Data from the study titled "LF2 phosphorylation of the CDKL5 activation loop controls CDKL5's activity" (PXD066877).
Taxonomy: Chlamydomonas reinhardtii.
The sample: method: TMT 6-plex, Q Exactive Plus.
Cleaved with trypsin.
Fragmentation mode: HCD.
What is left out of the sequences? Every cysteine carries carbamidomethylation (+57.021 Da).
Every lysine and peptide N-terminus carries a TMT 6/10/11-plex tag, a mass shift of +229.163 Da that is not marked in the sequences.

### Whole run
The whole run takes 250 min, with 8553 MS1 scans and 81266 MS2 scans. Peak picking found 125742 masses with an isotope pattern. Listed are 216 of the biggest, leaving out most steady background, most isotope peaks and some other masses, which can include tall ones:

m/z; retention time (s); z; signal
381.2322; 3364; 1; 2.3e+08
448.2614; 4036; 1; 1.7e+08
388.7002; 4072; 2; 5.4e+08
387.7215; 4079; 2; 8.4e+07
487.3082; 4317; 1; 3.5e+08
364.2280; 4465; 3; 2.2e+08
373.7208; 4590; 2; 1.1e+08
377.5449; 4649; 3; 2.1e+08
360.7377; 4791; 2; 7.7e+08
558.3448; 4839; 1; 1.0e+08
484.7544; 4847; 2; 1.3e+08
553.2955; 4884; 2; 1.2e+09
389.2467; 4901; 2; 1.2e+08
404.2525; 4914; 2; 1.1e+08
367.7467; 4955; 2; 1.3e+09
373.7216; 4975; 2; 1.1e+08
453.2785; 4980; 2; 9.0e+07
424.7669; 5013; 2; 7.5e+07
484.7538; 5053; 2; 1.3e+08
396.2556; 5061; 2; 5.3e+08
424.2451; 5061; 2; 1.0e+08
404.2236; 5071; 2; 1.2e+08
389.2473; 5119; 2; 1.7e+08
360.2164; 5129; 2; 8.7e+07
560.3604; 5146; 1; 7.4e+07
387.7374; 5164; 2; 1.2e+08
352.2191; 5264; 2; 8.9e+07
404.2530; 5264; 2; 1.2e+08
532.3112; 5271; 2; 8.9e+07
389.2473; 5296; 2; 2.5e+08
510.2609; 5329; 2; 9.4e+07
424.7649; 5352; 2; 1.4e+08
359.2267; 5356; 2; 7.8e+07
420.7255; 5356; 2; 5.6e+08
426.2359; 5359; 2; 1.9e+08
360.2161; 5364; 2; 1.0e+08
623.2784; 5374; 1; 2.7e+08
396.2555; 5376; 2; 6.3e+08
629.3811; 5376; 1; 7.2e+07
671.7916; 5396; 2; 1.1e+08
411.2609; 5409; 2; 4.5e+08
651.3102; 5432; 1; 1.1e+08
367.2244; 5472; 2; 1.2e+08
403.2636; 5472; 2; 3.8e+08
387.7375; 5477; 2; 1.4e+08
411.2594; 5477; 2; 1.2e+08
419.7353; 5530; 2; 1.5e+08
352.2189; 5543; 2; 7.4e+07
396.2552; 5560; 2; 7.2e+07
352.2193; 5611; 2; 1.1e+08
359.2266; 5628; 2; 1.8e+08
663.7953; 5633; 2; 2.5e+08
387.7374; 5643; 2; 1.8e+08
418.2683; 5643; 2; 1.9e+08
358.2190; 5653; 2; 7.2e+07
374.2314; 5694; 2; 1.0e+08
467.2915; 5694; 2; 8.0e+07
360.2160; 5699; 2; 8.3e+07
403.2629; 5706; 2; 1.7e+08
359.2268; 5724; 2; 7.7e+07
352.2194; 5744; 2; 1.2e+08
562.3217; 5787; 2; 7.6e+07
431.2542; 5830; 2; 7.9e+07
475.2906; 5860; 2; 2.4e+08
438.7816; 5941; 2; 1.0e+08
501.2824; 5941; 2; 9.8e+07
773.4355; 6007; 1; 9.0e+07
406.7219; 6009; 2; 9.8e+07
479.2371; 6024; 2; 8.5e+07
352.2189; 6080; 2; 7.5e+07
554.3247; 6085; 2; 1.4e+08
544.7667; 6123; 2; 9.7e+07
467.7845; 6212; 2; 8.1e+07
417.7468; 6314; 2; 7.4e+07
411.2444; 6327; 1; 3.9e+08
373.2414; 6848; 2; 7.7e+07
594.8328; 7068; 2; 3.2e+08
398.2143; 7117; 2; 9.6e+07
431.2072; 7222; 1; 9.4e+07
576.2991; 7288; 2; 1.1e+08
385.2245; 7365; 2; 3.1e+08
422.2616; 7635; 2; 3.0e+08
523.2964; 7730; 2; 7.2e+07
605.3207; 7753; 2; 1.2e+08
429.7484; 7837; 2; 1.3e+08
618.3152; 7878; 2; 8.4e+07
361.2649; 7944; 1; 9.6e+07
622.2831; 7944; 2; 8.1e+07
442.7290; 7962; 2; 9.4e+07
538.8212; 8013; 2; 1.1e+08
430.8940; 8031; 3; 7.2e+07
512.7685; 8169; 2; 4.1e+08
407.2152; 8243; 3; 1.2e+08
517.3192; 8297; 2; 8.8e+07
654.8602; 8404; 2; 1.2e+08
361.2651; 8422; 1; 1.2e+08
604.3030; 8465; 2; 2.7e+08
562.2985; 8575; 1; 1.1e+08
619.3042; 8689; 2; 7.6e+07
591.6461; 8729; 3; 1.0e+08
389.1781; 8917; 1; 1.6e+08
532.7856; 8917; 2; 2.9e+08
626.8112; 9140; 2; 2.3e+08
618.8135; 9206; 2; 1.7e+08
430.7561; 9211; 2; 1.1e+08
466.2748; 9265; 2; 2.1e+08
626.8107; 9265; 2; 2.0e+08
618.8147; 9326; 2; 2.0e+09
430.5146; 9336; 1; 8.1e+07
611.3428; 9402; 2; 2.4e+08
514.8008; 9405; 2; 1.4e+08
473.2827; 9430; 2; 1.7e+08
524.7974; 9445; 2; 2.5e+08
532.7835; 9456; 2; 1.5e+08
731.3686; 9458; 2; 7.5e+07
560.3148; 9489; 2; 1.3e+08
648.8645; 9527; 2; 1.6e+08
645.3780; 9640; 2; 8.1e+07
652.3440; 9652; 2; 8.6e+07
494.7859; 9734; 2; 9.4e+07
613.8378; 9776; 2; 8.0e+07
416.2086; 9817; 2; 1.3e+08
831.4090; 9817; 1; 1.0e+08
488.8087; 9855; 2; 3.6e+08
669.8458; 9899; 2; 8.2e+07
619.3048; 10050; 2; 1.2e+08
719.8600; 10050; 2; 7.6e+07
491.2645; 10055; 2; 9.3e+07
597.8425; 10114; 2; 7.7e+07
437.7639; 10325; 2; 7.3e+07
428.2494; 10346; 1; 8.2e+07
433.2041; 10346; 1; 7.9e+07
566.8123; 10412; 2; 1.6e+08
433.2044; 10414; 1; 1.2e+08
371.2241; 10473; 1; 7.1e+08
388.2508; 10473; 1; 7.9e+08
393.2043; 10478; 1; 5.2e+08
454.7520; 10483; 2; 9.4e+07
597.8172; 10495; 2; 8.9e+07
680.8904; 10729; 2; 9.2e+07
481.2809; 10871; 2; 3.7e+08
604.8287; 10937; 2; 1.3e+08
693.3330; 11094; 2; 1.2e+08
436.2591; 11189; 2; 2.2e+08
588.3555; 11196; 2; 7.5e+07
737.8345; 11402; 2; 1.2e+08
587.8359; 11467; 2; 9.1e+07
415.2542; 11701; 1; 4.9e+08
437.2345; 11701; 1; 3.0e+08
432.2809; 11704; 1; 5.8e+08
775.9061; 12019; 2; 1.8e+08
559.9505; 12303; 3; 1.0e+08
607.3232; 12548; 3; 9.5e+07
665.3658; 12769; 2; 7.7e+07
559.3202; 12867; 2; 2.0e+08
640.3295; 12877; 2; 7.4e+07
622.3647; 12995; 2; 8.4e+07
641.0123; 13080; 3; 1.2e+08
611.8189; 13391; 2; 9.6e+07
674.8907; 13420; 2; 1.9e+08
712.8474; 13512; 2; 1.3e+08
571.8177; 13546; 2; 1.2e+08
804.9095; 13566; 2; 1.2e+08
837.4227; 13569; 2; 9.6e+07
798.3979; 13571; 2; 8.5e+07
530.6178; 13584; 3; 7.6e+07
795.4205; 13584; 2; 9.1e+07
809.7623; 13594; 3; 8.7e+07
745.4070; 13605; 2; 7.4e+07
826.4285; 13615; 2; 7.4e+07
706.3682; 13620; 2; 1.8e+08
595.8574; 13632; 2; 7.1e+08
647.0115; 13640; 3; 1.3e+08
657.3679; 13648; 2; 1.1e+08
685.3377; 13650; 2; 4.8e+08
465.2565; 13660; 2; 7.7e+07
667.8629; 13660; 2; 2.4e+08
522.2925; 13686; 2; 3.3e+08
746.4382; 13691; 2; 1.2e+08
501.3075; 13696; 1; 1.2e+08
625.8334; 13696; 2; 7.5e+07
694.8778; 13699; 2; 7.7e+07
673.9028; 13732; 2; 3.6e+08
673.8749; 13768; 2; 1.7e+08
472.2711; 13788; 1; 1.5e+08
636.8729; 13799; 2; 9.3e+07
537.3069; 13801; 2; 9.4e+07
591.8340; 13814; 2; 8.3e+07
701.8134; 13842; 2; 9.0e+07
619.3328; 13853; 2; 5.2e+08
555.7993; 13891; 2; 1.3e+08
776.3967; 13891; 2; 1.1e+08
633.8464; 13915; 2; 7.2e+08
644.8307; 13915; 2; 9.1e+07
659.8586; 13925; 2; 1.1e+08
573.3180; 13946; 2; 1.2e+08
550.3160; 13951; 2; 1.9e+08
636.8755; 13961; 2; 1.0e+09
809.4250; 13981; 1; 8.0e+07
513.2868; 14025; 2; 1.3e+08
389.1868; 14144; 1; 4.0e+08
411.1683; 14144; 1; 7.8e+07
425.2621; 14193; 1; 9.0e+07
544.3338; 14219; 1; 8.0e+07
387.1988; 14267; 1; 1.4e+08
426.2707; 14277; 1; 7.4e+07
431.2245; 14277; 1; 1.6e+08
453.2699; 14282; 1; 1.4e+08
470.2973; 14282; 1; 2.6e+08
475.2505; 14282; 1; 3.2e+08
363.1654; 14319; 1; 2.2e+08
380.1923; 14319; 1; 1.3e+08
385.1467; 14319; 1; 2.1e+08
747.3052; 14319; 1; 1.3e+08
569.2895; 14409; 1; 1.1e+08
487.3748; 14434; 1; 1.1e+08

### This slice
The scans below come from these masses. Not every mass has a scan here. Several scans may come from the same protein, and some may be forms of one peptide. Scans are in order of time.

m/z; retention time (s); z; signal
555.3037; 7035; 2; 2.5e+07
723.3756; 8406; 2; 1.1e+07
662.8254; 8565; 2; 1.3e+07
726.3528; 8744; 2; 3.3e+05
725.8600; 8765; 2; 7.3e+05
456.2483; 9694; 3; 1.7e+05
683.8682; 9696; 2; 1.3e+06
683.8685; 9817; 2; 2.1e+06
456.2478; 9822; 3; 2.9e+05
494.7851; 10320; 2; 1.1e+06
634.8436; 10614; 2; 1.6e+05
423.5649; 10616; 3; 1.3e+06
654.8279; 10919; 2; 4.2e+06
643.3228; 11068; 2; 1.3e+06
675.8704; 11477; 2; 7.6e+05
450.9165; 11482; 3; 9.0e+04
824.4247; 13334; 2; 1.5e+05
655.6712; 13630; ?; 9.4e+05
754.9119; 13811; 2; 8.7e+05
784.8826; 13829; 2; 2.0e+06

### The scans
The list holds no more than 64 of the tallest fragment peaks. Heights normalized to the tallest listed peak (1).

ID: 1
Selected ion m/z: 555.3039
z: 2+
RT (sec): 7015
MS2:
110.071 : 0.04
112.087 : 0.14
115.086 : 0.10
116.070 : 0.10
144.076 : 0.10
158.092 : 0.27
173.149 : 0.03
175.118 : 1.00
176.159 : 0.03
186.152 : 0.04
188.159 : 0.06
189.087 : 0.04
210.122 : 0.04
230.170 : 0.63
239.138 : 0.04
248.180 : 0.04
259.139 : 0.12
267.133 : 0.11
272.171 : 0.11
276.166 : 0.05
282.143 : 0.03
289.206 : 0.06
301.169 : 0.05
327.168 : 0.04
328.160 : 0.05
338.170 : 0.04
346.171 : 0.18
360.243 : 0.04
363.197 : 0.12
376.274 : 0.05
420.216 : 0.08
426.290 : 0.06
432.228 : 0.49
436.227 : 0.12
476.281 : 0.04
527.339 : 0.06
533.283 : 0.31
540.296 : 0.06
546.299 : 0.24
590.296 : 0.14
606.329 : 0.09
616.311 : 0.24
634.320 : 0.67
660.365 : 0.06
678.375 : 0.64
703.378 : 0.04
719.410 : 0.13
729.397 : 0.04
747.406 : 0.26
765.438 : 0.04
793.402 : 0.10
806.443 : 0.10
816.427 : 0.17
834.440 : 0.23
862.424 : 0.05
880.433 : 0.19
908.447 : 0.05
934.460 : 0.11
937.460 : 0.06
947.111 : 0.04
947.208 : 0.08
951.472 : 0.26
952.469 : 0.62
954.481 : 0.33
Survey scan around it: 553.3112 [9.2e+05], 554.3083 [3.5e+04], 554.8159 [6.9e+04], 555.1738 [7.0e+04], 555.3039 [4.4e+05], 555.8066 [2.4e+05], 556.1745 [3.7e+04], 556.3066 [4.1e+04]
Candidates:
1) SDTTISTR (prob. 99%)
Assignments: immonium R-NH3 = 112.087 | y1-NH3 = 158.092 | y1 = 175.118 | internal-ST = 189.087 | cleaved tag = 230.170 | y2-NH3 = 259.139 | y2 = 276.166 | a1 = 289.206 | y3-NH3 = 346.171 | y3 = 363.197 | b2 = 432.228 | y4 = 476.281 | precursor-H2O++ = 546.299 | a4 = 606.329 | b4-H2O = 616.311 | b4 = 634.320 | y6-H2O = 660.365 | y6 = 678.375 | a5 = 719.410 | b5-H2O = 729.397 | b5 = 747.406 | y7 = 793.402 | a6 = 806.443 | b6-H2O = 816.427 | b6 = 834.440

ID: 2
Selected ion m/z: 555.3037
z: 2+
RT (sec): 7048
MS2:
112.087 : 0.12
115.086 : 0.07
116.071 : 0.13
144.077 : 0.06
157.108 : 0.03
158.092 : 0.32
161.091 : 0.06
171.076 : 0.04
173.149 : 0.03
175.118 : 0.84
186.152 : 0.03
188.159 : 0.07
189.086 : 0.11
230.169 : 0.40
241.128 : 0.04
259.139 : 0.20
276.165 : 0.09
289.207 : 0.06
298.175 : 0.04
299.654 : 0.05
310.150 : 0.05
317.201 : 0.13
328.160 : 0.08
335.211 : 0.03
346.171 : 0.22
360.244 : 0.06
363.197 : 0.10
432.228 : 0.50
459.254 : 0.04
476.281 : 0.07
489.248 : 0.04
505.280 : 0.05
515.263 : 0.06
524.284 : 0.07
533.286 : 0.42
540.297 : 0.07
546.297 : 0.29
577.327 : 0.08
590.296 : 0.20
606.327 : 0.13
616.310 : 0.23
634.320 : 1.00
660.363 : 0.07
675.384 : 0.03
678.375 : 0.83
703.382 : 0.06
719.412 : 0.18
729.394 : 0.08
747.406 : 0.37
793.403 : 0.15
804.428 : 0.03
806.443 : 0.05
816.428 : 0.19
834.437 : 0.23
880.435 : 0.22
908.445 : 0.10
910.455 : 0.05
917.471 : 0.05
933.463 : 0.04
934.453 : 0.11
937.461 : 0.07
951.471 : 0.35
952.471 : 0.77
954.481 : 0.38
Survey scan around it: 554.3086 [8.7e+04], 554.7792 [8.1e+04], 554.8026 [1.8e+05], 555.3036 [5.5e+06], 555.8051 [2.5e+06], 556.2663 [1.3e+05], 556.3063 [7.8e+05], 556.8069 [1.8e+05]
Same precursor as scan 1. Shared peaks include scan 1's b5, b6, y1, y2, y3, y4, y6 and y7.
Candidates:
1) SDTTISTR (prob. 99%)
Assignments: immonium R-NH3 = 112.087 | y1-H2O = 157.108 | y1-NH3 = 158.092 | internal-ST-CO = 161.091 | internal-ST-H2O = 171.076 | y1 = 175.118 | internal-ST = 189.086 | cleaved tag = 230.169 | y2-NH3 = 259.139 | y2 = 276.165 | a1 = 289.207 | b1 = 317.201 | y3-NH3 = 346.171 | y3 = 363.197 | b2 = 432.228 | y4-NH3 = 459.254 | y4 = 476.281 | a3 = 505.280 | b3-H2O = 515.263 | precursor-H2O++ = 546.297 | y5 = 577.327 | a4 = 606.327 | b4-H2O = 616.310 | b4 = 634.320 | y6-H2O = 660.363 | y6 = 678.375 | a5 = 719.412 | b5-H2O = 729.394 | b5 = 747.406 | y7 = 793.403 | a6 = 806.443 | b6-H2O = 816.428 | b6 = 834.437 | b7-H2O = 917.471

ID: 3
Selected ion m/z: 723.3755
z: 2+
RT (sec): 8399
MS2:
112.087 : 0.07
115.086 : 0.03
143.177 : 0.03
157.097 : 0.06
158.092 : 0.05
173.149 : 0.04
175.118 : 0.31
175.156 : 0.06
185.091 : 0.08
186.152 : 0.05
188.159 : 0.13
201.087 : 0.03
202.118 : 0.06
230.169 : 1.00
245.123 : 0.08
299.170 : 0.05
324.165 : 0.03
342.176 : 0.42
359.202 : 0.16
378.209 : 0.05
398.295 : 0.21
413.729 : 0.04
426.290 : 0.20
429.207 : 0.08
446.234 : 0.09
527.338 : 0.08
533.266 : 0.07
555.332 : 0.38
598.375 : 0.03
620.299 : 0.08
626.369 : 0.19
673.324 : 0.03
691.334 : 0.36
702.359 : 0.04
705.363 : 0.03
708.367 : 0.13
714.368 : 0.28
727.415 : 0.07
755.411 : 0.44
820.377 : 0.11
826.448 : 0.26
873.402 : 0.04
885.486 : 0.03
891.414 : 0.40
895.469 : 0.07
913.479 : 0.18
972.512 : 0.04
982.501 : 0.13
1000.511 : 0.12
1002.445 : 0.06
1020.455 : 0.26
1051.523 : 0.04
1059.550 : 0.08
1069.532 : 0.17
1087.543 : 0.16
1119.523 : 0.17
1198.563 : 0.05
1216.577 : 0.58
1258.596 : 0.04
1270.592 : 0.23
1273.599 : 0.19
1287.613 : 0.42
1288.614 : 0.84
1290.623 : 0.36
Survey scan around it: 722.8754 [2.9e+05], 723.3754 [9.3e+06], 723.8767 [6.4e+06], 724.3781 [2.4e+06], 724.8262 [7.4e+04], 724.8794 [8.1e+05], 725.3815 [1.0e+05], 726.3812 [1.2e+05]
Candidates:
1) PVEAEASSSPSR (prob. 99%)
Assignments: immonium R-NH3 = 112.087 | internal-SP-CO = 157.097 | y1-NH3 = 158.092 | y1 = 175.118 | internal-SP = 185.091 | internal-EA = 201.087 | cleaved tag = 230.169 | y2-NH3 = 245.123 | y3-NH3 = 342.176 | y3 = 359.202 | a2 = 398.295 | b2 = 426.290 | y4-NH3 = 429.207 | y4 = 446.234 | a3 = 527.338 | y5 = 533.266 | b3 = 555.332 | a4 = 598.375 | y6 = 620.299 | b4 = 626.369 | y7-H2O = 673.324 | y7 = 691.334 | precursor-H2O++ = 714.368 | a5 = 727.415 | b5 = 755.411 | y8 = 820.377 | b6 = 826.448 | y9-H2O = 873.402 | a7 = 885.486 | y9 = 891.414 | b7-H2O = 895.469 | b7 = 913.479 | a8 = 972.512 | b8-H2O = 982.501 | b8 = 1000.511 | y10-H2O = 1002.445 | y10 = 1020.455 | a9 = 1059.550 | b9-H2O = 1069.532 | b9 = 1087.543 | y11 = 1119.523

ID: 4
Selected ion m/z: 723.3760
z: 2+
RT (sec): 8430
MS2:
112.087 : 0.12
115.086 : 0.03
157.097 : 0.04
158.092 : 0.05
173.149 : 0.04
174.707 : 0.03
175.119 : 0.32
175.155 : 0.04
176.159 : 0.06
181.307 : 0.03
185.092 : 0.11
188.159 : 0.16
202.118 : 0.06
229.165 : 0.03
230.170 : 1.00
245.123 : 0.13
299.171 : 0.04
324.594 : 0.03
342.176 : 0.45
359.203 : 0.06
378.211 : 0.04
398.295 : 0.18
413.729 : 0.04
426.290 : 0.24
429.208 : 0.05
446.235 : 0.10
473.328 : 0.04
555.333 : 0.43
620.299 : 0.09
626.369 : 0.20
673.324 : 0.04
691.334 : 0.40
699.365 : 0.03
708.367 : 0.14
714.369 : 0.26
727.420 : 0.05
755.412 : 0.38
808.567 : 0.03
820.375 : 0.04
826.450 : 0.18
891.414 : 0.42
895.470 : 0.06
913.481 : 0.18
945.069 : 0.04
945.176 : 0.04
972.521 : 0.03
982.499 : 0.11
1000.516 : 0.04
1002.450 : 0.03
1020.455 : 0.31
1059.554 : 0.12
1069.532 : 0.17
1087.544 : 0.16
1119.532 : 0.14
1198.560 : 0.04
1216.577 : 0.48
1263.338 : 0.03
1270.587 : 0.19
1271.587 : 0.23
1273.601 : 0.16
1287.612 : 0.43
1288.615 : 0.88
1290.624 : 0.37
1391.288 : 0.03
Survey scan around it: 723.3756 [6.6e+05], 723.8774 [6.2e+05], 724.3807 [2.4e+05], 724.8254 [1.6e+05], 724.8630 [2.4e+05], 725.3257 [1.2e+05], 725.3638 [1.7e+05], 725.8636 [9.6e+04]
Same precursor as scan 3. Recurring here: scan 3's y3, y4, y6, y7, y8, y9, y10 and y11.
Candidates:
1) PVEAEASSSPSR (prob. 99%)
Assignments: immonium R-NH3 = 112.087 | internal-SP-CO = 157.097 | y1-NH3 = 158.092 | y1 = 175.119 | internal-SP = 185.092 | cleaved tag = 230.170 | y2-NH3 = 245.123 | y3-NH3 = 342.176 | y3 = 359.203 | a2 = 398.295 | b2 = 426.290 | y4-NH3 = 429.208 | y4 = 446.235 | b3 = 555.333 | y6 = 620.299 | b4 = 626.369 | y7-H2O = 673.324 | y7 = 691.334 | precursor-H2O++ = 714.369 | a5 = 727.420 | b5 = 755.412 | y8 = 820.375 | b6 = 826.450 | y9 = 891.414 | b7-H2O = 895.470 | b7 = 913.481 | a8 = 972.521 | b8-H2O = 982.499 | b8 = 1000.516 | y10-H2O = 1002.450 | y10 = 1020.455 | a9 = 1059.554 | b9-H2O = 1069.532 | b9 = 1087.544 | y11 = 1119.532

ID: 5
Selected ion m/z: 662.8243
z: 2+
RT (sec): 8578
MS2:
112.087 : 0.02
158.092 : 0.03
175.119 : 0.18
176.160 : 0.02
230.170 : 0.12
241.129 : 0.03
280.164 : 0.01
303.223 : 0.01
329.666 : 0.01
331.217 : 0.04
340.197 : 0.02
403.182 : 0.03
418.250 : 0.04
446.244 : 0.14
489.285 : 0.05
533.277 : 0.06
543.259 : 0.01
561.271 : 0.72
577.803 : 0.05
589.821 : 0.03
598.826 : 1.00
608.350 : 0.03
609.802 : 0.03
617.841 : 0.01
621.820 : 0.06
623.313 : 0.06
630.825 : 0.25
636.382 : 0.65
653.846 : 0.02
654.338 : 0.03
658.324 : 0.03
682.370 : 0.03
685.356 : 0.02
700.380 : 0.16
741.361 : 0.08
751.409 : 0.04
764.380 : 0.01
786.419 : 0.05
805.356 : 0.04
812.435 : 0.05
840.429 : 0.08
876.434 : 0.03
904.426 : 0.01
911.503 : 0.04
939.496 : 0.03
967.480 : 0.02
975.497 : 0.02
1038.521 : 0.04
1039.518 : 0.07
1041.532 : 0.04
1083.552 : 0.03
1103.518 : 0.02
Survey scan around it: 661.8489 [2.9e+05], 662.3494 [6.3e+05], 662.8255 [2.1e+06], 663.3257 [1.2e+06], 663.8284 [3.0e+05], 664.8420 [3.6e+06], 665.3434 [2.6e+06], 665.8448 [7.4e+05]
Candidates:
1) TDDPM[Oxidation]VVM[Oxidation]R (prob. 99%)
Assignments: immonium R-NH3 = 112.087 | y1-NH3 = 158.092 | y1 = 175.119 | cleaved tag = 230.170 | a1 = 303.223 | b1 = 331.217 | a2 = 418.250 | b2 = 446.244 | a3 = 533.277 | b3-H2O = 543.259 | b3 = 561.271 | precursor-CH4SO++ = 630.825 | b4 = 658.324 | y6-CH4SO = 700.380 | b5-CH4SO = 741.361 | y6 = 764.380 | b5 = 805.356 | b6-CH4SO = 840.429 | a6 = 876.434 | b6 = 904.426 | b7-CH4SO = 939.496

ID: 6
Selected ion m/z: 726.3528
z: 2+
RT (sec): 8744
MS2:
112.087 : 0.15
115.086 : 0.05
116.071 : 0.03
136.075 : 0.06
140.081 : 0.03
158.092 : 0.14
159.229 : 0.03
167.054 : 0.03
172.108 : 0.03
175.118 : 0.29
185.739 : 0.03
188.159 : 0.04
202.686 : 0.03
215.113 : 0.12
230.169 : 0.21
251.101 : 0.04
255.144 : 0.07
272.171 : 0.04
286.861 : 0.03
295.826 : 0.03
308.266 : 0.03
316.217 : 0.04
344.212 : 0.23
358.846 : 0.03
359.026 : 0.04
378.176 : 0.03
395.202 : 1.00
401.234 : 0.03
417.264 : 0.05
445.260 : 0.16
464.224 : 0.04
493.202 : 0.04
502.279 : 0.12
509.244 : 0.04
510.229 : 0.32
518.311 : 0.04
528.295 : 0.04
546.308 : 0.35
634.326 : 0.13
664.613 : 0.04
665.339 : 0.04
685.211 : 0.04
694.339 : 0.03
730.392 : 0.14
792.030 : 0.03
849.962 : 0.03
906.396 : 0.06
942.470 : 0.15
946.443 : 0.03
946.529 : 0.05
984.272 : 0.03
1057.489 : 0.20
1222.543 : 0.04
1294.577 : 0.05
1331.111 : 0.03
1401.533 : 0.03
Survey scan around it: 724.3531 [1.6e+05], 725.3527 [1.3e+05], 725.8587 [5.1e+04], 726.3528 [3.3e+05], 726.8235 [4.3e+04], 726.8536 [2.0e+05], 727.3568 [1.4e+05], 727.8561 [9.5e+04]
Candidates:
1) NTTPSPDN[Deamidated]YGR (prob. 99%)
Assignments: immonium R-NH3 = 112.087 | immonium Y = 136.075 | y1-NH3 = 158.092 | y1 = 175.118 | y2-NH3 = 215.113 | cleaved tag = 230.169 | a1 = 316.217 | b1 = 344.212 | y3-NH3 = 378.176 | y3 = 395.202 | a2 = 417.264 | b2 = 445.260 | y4-NH3 = 493.202 | y4 = 510.229 | a3 = 518.311 | b3-H2O = 528.295 | b3 = 546.308 | b5 = 730.392 | y8 = 906.396 | b7 = 942.470 | b8 = 1057.489

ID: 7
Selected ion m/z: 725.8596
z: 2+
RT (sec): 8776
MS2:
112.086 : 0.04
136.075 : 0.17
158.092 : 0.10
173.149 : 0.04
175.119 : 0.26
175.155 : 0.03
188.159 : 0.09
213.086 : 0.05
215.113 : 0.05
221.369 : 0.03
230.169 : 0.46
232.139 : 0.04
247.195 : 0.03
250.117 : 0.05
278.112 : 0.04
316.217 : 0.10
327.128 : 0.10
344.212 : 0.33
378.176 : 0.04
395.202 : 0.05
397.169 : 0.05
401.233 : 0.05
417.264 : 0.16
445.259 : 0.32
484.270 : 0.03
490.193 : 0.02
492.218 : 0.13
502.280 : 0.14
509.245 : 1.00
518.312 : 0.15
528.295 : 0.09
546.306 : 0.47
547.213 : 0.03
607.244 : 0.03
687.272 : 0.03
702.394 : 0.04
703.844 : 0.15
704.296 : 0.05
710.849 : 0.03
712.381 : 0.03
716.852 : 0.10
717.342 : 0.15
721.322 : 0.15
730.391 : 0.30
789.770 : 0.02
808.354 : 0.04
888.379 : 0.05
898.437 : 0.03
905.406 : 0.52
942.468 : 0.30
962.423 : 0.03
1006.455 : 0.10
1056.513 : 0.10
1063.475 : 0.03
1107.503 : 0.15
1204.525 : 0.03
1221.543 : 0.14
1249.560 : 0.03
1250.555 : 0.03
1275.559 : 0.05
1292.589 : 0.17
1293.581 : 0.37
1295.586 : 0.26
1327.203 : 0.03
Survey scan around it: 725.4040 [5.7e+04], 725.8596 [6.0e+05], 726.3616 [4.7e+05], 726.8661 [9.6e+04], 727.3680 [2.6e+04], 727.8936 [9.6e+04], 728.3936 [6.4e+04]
Against scan 6, the neutral mass is about 0.99 Da lighter. Recurring here: that scan's b1, b2, b3, b5, b7, y1 and y3. Shifted by that mass: that scan's b8 to 1056.513, y4 to 509.245, y8 to 905.406.
Candidates:
1) NTTPSPDNYGR (prob. 99%)
Assignments: immonium R-NH3 = 112.086 | immonium Y = 136.075 | y1-NH3 = 158.092 | y1 = 175.119 | internal-PD = 213.086 | y2-NH3 = 215.113 | cleaved tag = 230.169 | y2 = 232.139 | internal-NY-CO = 250.117 | internal-NY = 278.112 | a1 = 316.217 | internal-PDN = 327.128 | b1 = 344.212 | y3-NH3 = 378.176 | y3 = 395.202 | internal-PSPD = 397.169 | a2 = 417.264 | b2 = 445.259 | internal-PDNY = 490.193 | y4-NH3 = 492.218 | y4 = 509.245 | a3 = 518.312 | b3-H2O = 528.295 | b3 = 546.306 | internal-PDNYG = 547.213 | y5-NH3 = 607.244 | a5 = 702.394 | y6-NH3 = 704.296 | b5-H2O = 712.381 | precursor-H2O++ = 716.852 | precursor-NH3++ = 717.342 | y6 = 721.322 | b5 = 730.391 | y7 = 808.354 | y8-NH3 = 888.379 | y8 = 905.406 | b7 = 942.468 | y9 = 1006.455 | b8 = 1056.513 | y10 = 1107.503

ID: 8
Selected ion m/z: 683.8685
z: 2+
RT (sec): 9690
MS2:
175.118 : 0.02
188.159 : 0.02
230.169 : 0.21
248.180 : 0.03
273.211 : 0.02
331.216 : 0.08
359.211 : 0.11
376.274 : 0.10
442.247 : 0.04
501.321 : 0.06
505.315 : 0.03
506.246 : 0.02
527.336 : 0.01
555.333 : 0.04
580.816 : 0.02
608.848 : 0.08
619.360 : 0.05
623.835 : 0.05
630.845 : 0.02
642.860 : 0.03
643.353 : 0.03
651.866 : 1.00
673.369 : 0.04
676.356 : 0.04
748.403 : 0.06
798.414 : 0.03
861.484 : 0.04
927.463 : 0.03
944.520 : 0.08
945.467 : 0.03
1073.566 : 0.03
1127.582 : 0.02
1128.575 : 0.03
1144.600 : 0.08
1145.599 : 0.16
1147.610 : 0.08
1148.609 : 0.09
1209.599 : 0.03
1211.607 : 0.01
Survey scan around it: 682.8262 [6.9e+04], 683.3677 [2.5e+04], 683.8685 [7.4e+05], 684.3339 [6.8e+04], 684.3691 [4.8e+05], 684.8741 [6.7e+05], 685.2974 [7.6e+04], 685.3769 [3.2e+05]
Candidates:
1) EM[Oxidation]IENEK (prob. 99%)
Assignments: cleaved tag = 230.169 | a1 = 331.216 | b1 = 359.211 | y1 = 376.274 | b2-CH4SO = 442.247 | y2 = 505.315 | b2 = 506.246 | b3-CH4SO = 555.333 | y3 = 619.360 | precursor-CH4SO++ = 651.866 | y4 = 748.403 | b5-CH4SO = 798.414 | y5 = 861.484 | b6-CH4SO = 927.463 | y6-CH4SO = 944.520

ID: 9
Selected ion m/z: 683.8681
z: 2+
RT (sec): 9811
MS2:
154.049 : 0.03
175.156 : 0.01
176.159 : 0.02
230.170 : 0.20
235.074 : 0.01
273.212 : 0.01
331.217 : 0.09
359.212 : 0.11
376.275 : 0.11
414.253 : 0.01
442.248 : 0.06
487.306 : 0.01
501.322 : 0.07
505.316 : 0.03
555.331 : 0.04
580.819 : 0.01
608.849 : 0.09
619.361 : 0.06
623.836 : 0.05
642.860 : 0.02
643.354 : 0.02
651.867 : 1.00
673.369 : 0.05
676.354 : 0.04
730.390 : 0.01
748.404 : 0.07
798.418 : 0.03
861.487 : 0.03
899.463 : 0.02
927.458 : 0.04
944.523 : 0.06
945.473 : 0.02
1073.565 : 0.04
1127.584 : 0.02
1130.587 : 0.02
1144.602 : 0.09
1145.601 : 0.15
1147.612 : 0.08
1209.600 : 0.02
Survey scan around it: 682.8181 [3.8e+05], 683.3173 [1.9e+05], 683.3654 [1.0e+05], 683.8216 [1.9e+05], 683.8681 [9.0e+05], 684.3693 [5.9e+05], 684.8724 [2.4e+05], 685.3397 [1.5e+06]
Same precursor as scan 8, but 2 min later. Recurring here: that scan's b1, y1, y2, y3, y4 and y5.
Candidates:
1) EM[Oxidation]IENEK (prob. 99%)
Assignments: cleaved tag = 230.170 | a1 = 331.217 | b1 = 359.212 | y1 = 376.275 | b2-CH4SO = 442.248 | y2-H2O = 487.306 | y2 = 505.316 | b3-CH4SO = 555.331 | y3 = 619.361 | precursor-CH4SO++ = 651.867 | y4-H2O = 730.390 | y4 = 748.404 | b5-CH4SO = 798.418 | y5 = 861.487 | b6-CH4SO = 927.458 | y6-CH4SO = 944.523

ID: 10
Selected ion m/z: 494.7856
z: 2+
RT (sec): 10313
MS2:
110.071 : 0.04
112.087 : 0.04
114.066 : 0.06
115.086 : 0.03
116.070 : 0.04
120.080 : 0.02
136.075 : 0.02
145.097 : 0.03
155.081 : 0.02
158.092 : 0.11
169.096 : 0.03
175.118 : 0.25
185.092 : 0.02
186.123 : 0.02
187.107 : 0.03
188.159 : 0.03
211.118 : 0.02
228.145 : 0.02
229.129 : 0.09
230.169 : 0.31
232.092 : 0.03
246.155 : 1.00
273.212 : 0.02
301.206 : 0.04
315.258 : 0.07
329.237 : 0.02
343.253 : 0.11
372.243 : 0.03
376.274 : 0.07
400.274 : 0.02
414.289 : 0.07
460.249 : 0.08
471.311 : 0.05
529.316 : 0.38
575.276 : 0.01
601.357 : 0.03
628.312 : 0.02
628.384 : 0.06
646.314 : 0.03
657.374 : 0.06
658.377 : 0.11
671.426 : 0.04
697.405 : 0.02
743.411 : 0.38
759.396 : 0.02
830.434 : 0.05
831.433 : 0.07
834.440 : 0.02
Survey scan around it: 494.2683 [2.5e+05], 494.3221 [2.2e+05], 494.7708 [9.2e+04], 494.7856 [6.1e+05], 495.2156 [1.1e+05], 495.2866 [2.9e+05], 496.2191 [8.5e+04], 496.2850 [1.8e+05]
Candidates:
1) LADVDAR (prob. 99%)
Assignments: immonium R-NH3 = 112.087 | y1-NH3 = 158.092 | y1 = 175.118 | y2-H2O = 228.145 | y2-NH3 = 229.129 | cleaved tag = 230.169 | y2 = 246.155 | a1 = 315.258 | b1 = 343.253 | b2 = 414.289 | y4 = 460.249 | b3 = 529.316 | y5 = 575.276 | b4 = 628.384 | y6 = 646.314 | b5 = 743.411

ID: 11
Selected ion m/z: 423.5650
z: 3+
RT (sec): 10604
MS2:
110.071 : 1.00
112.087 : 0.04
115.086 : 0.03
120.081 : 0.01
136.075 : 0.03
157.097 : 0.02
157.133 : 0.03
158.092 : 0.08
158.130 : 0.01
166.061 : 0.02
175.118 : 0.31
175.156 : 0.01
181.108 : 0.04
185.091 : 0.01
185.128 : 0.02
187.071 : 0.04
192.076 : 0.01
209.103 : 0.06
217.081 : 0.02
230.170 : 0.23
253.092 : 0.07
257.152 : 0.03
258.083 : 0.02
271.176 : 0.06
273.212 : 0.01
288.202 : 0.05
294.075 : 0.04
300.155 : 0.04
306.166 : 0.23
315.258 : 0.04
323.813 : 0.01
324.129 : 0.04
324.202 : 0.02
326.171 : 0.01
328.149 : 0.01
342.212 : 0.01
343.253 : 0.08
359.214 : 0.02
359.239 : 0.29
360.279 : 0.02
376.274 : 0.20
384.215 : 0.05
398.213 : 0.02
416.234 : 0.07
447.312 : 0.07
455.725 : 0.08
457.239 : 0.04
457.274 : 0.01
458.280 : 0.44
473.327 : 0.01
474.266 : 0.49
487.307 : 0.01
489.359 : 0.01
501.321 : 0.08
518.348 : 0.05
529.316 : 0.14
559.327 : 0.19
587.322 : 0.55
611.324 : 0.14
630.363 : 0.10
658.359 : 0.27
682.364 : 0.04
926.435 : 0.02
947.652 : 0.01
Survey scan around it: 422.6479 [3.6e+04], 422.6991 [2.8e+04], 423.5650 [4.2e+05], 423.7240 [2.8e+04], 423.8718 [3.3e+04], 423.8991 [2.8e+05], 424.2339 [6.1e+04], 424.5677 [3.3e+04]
Candidates:
1) LDEAHDALR (prob. 99%)
Assignments: immonium H = 110.071 | immonium R-NH3 = 112.087 | internal-AL-CO = 157.133 | y1-NH3 = 158.092 | y1 = 175.118 | internal-AH-CO = 181.108 | internal-AL = 185.128 | internal-DA = 187.071 | internal-AH = 209.103 | cleaved tag = 230.170 | internal-HD = 253.092 | y2-NH3 = 271.176 | y2 = 288.202 | internal-DAL = 300.155 | y5++ = 306.166 | a1 = 315.258 | internal-AHD = 324.129 | y3-NH3 = 342.212 | b1 = 343.253 | y3 = 359.239 | b5++ = 398.213 | b6++ = 455.725 | y4-NH3 = 457.239 | b2 = 458.280 | y4 = 474.266 | a3 = 559.327 | b3 = 587.322 | y5 = 611.324 | a4 = 630.363 | b4 = 658.359 | y6 = 682.364 | y8 = 926.435

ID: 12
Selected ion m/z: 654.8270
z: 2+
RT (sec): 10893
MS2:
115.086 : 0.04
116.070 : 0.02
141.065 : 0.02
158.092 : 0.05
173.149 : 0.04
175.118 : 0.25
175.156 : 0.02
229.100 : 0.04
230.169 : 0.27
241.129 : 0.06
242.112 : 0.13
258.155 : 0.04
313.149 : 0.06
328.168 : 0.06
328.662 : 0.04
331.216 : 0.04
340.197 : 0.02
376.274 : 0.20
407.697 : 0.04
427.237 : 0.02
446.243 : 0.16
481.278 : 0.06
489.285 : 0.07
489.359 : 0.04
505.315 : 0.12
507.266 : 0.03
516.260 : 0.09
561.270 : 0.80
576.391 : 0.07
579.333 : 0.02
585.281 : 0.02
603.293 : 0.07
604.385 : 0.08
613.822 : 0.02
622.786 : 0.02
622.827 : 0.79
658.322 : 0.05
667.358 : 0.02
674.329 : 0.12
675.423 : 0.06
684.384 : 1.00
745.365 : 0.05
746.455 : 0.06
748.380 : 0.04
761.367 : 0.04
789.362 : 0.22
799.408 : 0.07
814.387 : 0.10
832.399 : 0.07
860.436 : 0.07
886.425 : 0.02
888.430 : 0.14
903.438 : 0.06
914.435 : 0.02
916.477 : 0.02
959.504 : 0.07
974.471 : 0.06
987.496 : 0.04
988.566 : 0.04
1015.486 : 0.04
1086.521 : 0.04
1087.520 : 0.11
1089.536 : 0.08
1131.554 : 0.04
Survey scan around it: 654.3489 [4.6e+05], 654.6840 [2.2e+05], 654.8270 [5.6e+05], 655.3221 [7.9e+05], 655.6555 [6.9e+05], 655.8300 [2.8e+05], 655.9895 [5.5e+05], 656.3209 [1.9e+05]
Compared with scan 5, this peptide measures about 15.99 Da lighter. The peaks in common include that scan's b1, b2, b3, b4 and y1. Shifted by that mass: that scan's b5 to 789.362, b6 to 888.430, y6 to 748.380.
Candidates:
1) TDDPMVVM[Oxidation]R (prob. 99%)
Assignments: y1-NH3 = 158.092 | y1 = 175.118 | cleaved tag = 230.169 | y2-CH4SO = 258.155 | internal-PMV = 328.168 | b1 = 331.216 | internal-PMVV = 427.237 | b2 = 446.243 | b3 = 561.270 | precursor-CH4SO++ = 622.827 | b4 = 658.322 | y6-CH4SO = 684.384 | y6 = 748.380 | a5 = 761.367 | b5 = 789.362 | y7-CH4SO = 799.408 | a6 = 860.436 | b6 = 888.430 | y8-CH4SO = 914.435 | a7 = 959.504 | b7 = 987.496

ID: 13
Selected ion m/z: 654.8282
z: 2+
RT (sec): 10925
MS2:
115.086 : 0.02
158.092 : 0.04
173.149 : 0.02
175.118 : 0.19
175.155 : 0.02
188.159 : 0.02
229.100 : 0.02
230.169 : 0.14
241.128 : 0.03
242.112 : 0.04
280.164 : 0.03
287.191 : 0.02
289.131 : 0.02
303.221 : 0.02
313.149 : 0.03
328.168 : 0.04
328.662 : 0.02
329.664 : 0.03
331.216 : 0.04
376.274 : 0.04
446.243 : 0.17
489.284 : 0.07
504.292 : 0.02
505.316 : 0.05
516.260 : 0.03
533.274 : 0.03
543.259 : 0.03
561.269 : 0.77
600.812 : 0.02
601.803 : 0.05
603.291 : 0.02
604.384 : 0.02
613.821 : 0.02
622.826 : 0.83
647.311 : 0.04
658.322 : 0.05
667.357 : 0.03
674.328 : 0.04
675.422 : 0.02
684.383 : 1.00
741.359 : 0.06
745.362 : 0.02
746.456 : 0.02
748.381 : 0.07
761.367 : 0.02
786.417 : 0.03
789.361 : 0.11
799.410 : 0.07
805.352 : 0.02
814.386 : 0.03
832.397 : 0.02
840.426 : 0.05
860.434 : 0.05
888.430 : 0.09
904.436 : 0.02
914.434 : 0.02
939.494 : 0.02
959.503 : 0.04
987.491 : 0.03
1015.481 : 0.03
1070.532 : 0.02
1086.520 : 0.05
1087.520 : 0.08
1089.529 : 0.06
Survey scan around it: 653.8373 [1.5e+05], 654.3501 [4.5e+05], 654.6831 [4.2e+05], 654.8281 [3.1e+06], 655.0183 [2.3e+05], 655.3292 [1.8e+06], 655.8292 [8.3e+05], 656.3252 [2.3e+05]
Same precursor as scan 12. A modification may sit on another residue here, which would move the fragments between the two sites. Recurring here: scan 12's b1, b2, b3, b4, y1 and y6.
Candidates:
1) TDDPM[Oxidation]VVMR (prob. 70%)
2) TDDPMVVM[Oxidation]R (prob. 30%)
Assignments, assuming the first: y1-NH3 = 158.092 | y1 = 175.118 | cleaved tag = 230.169 | y2-NH3 = 289.131 | a1 = 303.221 | b1 = 331.216 | b2 = 446.243 | y4 = 504.292 | a3 = 533.274 | b3-H2O = 543.259 | b3 = 561.269 | precursor-CH4SO++ = 622.826 | b4 = 658.322 | y6-CH4SO = 684.383 | b5-CH4SO = 741.359 | y6 = 748.381 | y7-CH4SO = 799.410 | b5 = 805.352 | b6-CH4SO = 840.426 | y8-CH4SO = 914.434 | b7-CH4SO = 939.494 | b8-CH4SO = 1070.532

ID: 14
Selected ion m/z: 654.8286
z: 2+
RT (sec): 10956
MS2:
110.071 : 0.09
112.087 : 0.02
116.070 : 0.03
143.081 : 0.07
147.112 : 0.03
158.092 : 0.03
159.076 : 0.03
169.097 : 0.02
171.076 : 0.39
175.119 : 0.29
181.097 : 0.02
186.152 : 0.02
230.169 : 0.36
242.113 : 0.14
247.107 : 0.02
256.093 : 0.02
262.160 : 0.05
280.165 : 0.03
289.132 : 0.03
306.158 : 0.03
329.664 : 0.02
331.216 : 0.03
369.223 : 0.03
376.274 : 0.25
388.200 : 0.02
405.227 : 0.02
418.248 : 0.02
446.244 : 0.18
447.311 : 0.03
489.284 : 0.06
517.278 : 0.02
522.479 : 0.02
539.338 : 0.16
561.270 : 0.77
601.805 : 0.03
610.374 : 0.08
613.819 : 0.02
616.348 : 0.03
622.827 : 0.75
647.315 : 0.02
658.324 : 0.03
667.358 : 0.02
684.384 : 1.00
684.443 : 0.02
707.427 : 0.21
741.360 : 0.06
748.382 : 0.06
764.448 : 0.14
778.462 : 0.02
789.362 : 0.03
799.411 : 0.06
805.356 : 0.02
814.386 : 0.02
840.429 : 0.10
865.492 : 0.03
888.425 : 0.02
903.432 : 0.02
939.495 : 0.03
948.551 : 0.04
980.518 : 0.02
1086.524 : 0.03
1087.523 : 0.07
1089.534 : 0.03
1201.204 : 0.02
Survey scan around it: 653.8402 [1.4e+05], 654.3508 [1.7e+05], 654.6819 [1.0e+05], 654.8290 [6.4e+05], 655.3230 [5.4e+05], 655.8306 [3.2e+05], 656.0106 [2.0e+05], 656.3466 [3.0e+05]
Same precursor as scan 12. A modification may sit on another residue here, which would move the fragments between the two sites. Recurring here: scan 12's b1, b2, b3, b4, y1 and y6.
Candidates:
1) TDDPM[Oxidation]VVMR (prob. 99%)
Assignments: immonium R-NH3 = 112.087 | y1-NH3 = 158.092 | y1 = 175.119 | cleaved tag = 230.169 | y2-NH3 = 289.132 | y2 = 306.158 | b1 = 331.216 | y3-NH3 = 388.200 | y3 = 405.227 | a2 = 418.248 | b2 = 446.244 | b3 = 561.270 | precursor-CH4SO++ = 622.827 | b4 = 658.324 | y6-CH4SO = 684.384 | b5-CH4SO = 741.360 | y6 = 748.382 | y7-CH4SO = 799.411 | b5 = 805.356 | b6-CH4SO = 840.429 | b7-CH4SO = 939.495

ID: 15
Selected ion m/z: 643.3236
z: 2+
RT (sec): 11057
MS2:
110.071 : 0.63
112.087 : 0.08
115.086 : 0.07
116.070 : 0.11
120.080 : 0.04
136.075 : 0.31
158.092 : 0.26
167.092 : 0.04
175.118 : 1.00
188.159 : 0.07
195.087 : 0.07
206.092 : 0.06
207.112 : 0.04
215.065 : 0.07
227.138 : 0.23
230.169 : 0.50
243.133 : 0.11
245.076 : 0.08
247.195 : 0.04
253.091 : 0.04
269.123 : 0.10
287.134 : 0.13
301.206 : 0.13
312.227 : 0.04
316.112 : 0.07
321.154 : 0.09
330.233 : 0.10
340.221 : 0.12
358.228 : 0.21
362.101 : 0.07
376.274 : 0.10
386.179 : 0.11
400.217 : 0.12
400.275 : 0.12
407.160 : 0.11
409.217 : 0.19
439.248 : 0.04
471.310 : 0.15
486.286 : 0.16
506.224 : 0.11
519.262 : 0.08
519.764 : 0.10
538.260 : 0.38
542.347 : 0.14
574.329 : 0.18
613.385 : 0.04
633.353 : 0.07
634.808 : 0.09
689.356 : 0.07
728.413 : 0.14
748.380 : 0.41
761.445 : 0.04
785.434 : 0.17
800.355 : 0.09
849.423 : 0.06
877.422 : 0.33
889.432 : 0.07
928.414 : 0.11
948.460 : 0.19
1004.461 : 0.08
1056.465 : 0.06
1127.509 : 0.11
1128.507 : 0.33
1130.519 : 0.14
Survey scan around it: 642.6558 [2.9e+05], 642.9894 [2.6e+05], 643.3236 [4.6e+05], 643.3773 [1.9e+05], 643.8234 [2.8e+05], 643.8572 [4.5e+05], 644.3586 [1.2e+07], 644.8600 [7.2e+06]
Candidates:
1) QQFDEAYR (prob. 99%)
Assignments: immonium R-NH3 = 112.087 | immonium F = 120.080 | immonium Y = 136.075 | y1-NH3 = 158.092 | y1 = 175.118 | cleaved tag = 230.169 | internal-DE = 245.076 | internal-DEA = 316.112 | y2-NH3 = 321.154 | a1 = 330.233 | b1 = 358.228 | y3 = 409.217 | b2 = 486.286 | y4 = 538.260 | b3 = 633.353 | precursor-NH3++ = 634.808 | b4 = 748.380 | y6 = 800.355 | a5 = 849.423 | b5 = 877.422 | y7 = 928.414 | b6 = 948.460
Likely also present: AVAAADGHDEADLASAGR (3+), giving b2 = 400.275 | b3 = 471.310 | b4 = 542.347 | y6 = 574.329 | b5 = 613.385 | y7 = 689.356 | b6 = 728.413 | b7 = 785.434 | y9 = 889.432 | y10 = 1004.461

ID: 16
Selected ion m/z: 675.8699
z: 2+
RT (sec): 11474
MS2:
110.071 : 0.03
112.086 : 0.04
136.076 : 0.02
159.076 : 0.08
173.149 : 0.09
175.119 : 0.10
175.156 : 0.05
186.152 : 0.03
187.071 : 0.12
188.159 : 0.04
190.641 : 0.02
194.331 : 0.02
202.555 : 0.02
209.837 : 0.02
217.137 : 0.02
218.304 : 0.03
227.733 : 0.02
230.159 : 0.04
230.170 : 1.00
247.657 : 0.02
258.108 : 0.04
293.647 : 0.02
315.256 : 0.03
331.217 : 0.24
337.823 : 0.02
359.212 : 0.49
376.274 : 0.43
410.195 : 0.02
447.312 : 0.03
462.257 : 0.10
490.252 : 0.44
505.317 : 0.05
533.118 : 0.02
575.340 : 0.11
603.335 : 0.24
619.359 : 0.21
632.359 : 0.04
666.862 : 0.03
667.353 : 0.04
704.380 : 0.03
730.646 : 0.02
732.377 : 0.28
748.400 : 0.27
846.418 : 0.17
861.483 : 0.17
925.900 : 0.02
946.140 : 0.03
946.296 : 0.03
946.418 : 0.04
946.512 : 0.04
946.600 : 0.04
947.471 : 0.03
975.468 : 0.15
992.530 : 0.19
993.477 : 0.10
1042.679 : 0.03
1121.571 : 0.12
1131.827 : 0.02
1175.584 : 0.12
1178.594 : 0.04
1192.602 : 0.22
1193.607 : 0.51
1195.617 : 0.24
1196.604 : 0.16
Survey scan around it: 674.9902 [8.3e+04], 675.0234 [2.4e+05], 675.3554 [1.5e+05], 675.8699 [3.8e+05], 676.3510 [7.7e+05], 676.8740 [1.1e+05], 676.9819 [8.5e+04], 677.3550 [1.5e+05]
Relative to scan 9, the neutral mass is about 16.00 Da lighter. Recurring here: scan 9's b1, y1, y2, y3, y4 and y5.
Candidates:
1) EMIENEK (prob. 99%)
Assignments: cleaved tag = 230.170 | a1 = 331.217 | b1 = 359.212 | y1 = 376.274 | a2 = 462.257 | b2 = 490.252 | y2 = 505.317 | a3 = 575.340 | b3 = 603.335 | y3 = 619.359 | precursor-H2O++ = 666.862 | precursor-NH3++ = 667.353 | a4 = 704.380 | b4 = 732.377 | y4 = 748.400 | b5 = 846.418 | y5 = 861.483 | a6 = 947.471 | b6 = 975.468 | y6 = 992.530

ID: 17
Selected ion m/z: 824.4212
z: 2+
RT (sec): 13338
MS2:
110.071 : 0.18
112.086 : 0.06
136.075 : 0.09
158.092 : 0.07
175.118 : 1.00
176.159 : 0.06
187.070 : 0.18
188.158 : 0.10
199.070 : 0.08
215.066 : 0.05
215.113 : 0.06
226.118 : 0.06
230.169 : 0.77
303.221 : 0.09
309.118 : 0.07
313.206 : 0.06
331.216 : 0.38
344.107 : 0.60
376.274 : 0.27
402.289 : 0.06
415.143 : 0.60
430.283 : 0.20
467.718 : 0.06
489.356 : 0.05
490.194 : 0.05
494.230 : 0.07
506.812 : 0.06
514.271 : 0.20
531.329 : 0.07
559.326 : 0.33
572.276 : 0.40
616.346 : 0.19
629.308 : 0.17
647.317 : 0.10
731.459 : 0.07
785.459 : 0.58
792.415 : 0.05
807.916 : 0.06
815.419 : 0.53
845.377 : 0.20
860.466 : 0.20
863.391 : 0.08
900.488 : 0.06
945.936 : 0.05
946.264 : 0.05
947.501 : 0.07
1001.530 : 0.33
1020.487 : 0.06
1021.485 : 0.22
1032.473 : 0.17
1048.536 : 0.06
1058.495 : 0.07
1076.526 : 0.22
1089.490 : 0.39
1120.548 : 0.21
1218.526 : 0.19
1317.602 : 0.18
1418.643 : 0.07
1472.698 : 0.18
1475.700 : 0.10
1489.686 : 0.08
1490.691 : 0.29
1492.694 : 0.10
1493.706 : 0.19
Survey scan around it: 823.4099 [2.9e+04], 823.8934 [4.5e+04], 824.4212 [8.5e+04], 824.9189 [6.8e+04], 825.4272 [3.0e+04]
Candidates:
1) TVEGPFSEGPQDR (prob. 90%)
Assignments: immonium R-NH3 = 112.086 | y1-NH3 = 158.092 | y1 = 175.118 | cleaved tag = 230.169 | a1 = 303.221 | b1 = 331.216 | a2 = 402.289 | b2 = 430.283 | a3 = 531.329 | b3 = 559.326 | y5 = 572.276 | b4 = 616.346 | b6 = 860.466 | b7 = 947.501 | y9 = 1032.473 | y10 = 1089.490 | y11 = 1218.526 | y12 = 1317.602

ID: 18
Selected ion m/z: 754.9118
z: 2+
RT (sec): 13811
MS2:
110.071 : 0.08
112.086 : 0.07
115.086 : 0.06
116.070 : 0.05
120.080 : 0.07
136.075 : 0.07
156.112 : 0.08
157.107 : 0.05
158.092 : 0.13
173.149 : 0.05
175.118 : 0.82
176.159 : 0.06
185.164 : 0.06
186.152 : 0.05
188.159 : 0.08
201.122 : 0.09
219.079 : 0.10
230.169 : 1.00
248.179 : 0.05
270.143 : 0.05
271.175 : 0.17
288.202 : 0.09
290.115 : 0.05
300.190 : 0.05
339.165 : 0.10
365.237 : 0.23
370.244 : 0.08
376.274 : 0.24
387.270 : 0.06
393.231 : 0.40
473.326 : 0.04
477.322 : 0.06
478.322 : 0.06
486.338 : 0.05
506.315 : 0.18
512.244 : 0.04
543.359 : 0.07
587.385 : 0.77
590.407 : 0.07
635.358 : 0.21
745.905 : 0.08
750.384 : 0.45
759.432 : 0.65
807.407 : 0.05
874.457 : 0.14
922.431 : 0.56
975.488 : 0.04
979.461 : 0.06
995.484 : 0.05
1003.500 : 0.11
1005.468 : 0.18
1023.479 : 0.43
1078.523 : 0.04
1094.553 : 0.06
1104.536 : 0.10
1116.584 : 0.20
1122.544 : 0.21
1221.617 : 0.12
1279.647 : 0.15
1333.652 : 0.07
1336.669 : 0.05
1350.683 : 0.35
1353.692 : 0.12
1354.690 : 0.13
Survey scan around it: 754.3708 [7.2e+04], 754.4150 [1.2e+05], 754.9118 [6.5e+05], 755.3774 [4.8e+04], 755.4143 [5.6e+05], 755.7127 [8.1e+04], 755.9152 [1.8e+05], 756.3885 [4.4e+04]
Candidates:
1) YLEDGDTVVLR (prob. 99%)
Assignments: immonium R-NH3 = 112.086 | immonium Y = 136.075 | y1-H2O = 157.107 | y1-NH3 = 158.092 | y1 = 175.118 | internal-TV = 201.122 | cleaved tag = 230.169 | y2-NH3 = 271.175 | y2 = 288.202 | internal-TVV = 300.190 | a1 = 365.237 | y3-NH3 = 370.244 | y3 = 387.270 | b1 = 393.231 | a2 = 478.322 | y4 = 486.338 | b2 = 506.315 | y5 = 587.385 | b3 = 635.358 | precursor-H2O++ = 745.905 | b4 = 750.384 | y7 = 759.432 | b5 = 807.407 | y8 = 874.457 | b6 = 922.431 | a7 = 995.484 | y9 = 1003.500 | b7-H2O = 1005.468 | b7 = 1023.479 | a8 = 1094.553 | b8-H2O = 1104.536 | y10 = 1116.584 | b8 = 1122.544 | b9 = 1221.617

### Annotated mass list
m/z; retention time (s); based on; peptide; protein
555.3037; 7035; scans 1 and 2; SDTTISTR; Uncharacterized protein (A0A2K3D5A7)
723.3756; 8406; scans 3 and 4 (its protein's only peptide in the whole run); PVEAEASSSPSR; Leucine-rich repeat-containing protein 51 (A8IE76) (rests on one peptide)
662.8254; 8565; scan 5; TDDPM[Oxidation]VVM[Oxidation]R; CL-PK2
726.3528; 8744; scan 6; NTTPSPDN[Deamidated]YGR; Uncharacterized protein (A0A2K3D5A7)
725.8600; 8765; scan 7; NTTPSPDNYGR; Uncharacterized protein (A0A2K3D5A7)
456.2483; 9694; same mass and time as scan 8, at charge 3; EM[Oxidation]IENEK; CL-PK2
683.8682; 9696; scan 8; EM[Oxidation]IENEK; CL-PK2
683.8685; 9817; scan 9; EM[Oxidation]IENEK; CL-PK2
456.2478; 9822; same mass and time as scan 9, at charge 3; EM[Oxidation]IENEK; CL-PK2
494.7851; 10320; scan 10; LADVDAR; Uncharacterized protein (A0A2K3D375)
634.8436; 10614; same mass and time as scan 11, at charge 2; LDEAHDALR; Uncharacterized protein (A0A2K3D375)
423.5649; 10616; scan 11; LDEAHDALR; Uncharacterized protein (A0A2K3D375)
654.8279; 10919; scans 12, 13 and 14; TDDPMVVM[Oxidation]R; CL-PK2
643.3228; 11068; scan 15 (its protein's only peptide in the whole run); QQFDEAYR; Uncharacterized protein (A0A2K3CZL6) (rests on one peptide)
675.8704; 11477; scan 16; EMIENEK; CL-PK2
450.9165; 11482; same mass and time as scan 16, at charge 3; EMIENEK; CL-PK2
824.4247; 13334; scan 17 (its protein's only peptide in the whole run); TVEGPFSEGPQDR; Uncharacterized protein (A0A2K3E1P4) (rests on one peptide)
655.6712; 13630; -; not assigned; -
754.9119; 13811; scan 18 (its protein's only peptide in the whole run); YLEDGDTVVLR; Fumarylacetoacetase (A0A2K3CR34) (rests on one peptide)
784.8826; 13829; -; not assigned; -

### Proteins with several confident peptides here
- Scans 1, 2, 6 and 7: 2 peptides of Uncharacterized protein (CHLRE_12g538050v5, A0A2K3D5A7). These scans cover residues 396-406 and 430-437 of its 542 residues.
- Scans 5, 8, 9, 12, 13, 14 and 16: 2 peptides of cGMP-dependent protein kinase (CL-PK2, Q9FXQ0). These scans cover residues 599-607 and 688-694 of its 718 residues.
- Scans 10 and 11: 2 peptides of Uncharacterized protein (CHLRE_12g502150v5, A0A2K3D375). These scans cover residues 250-258 and 841-847 of its 2099 residues.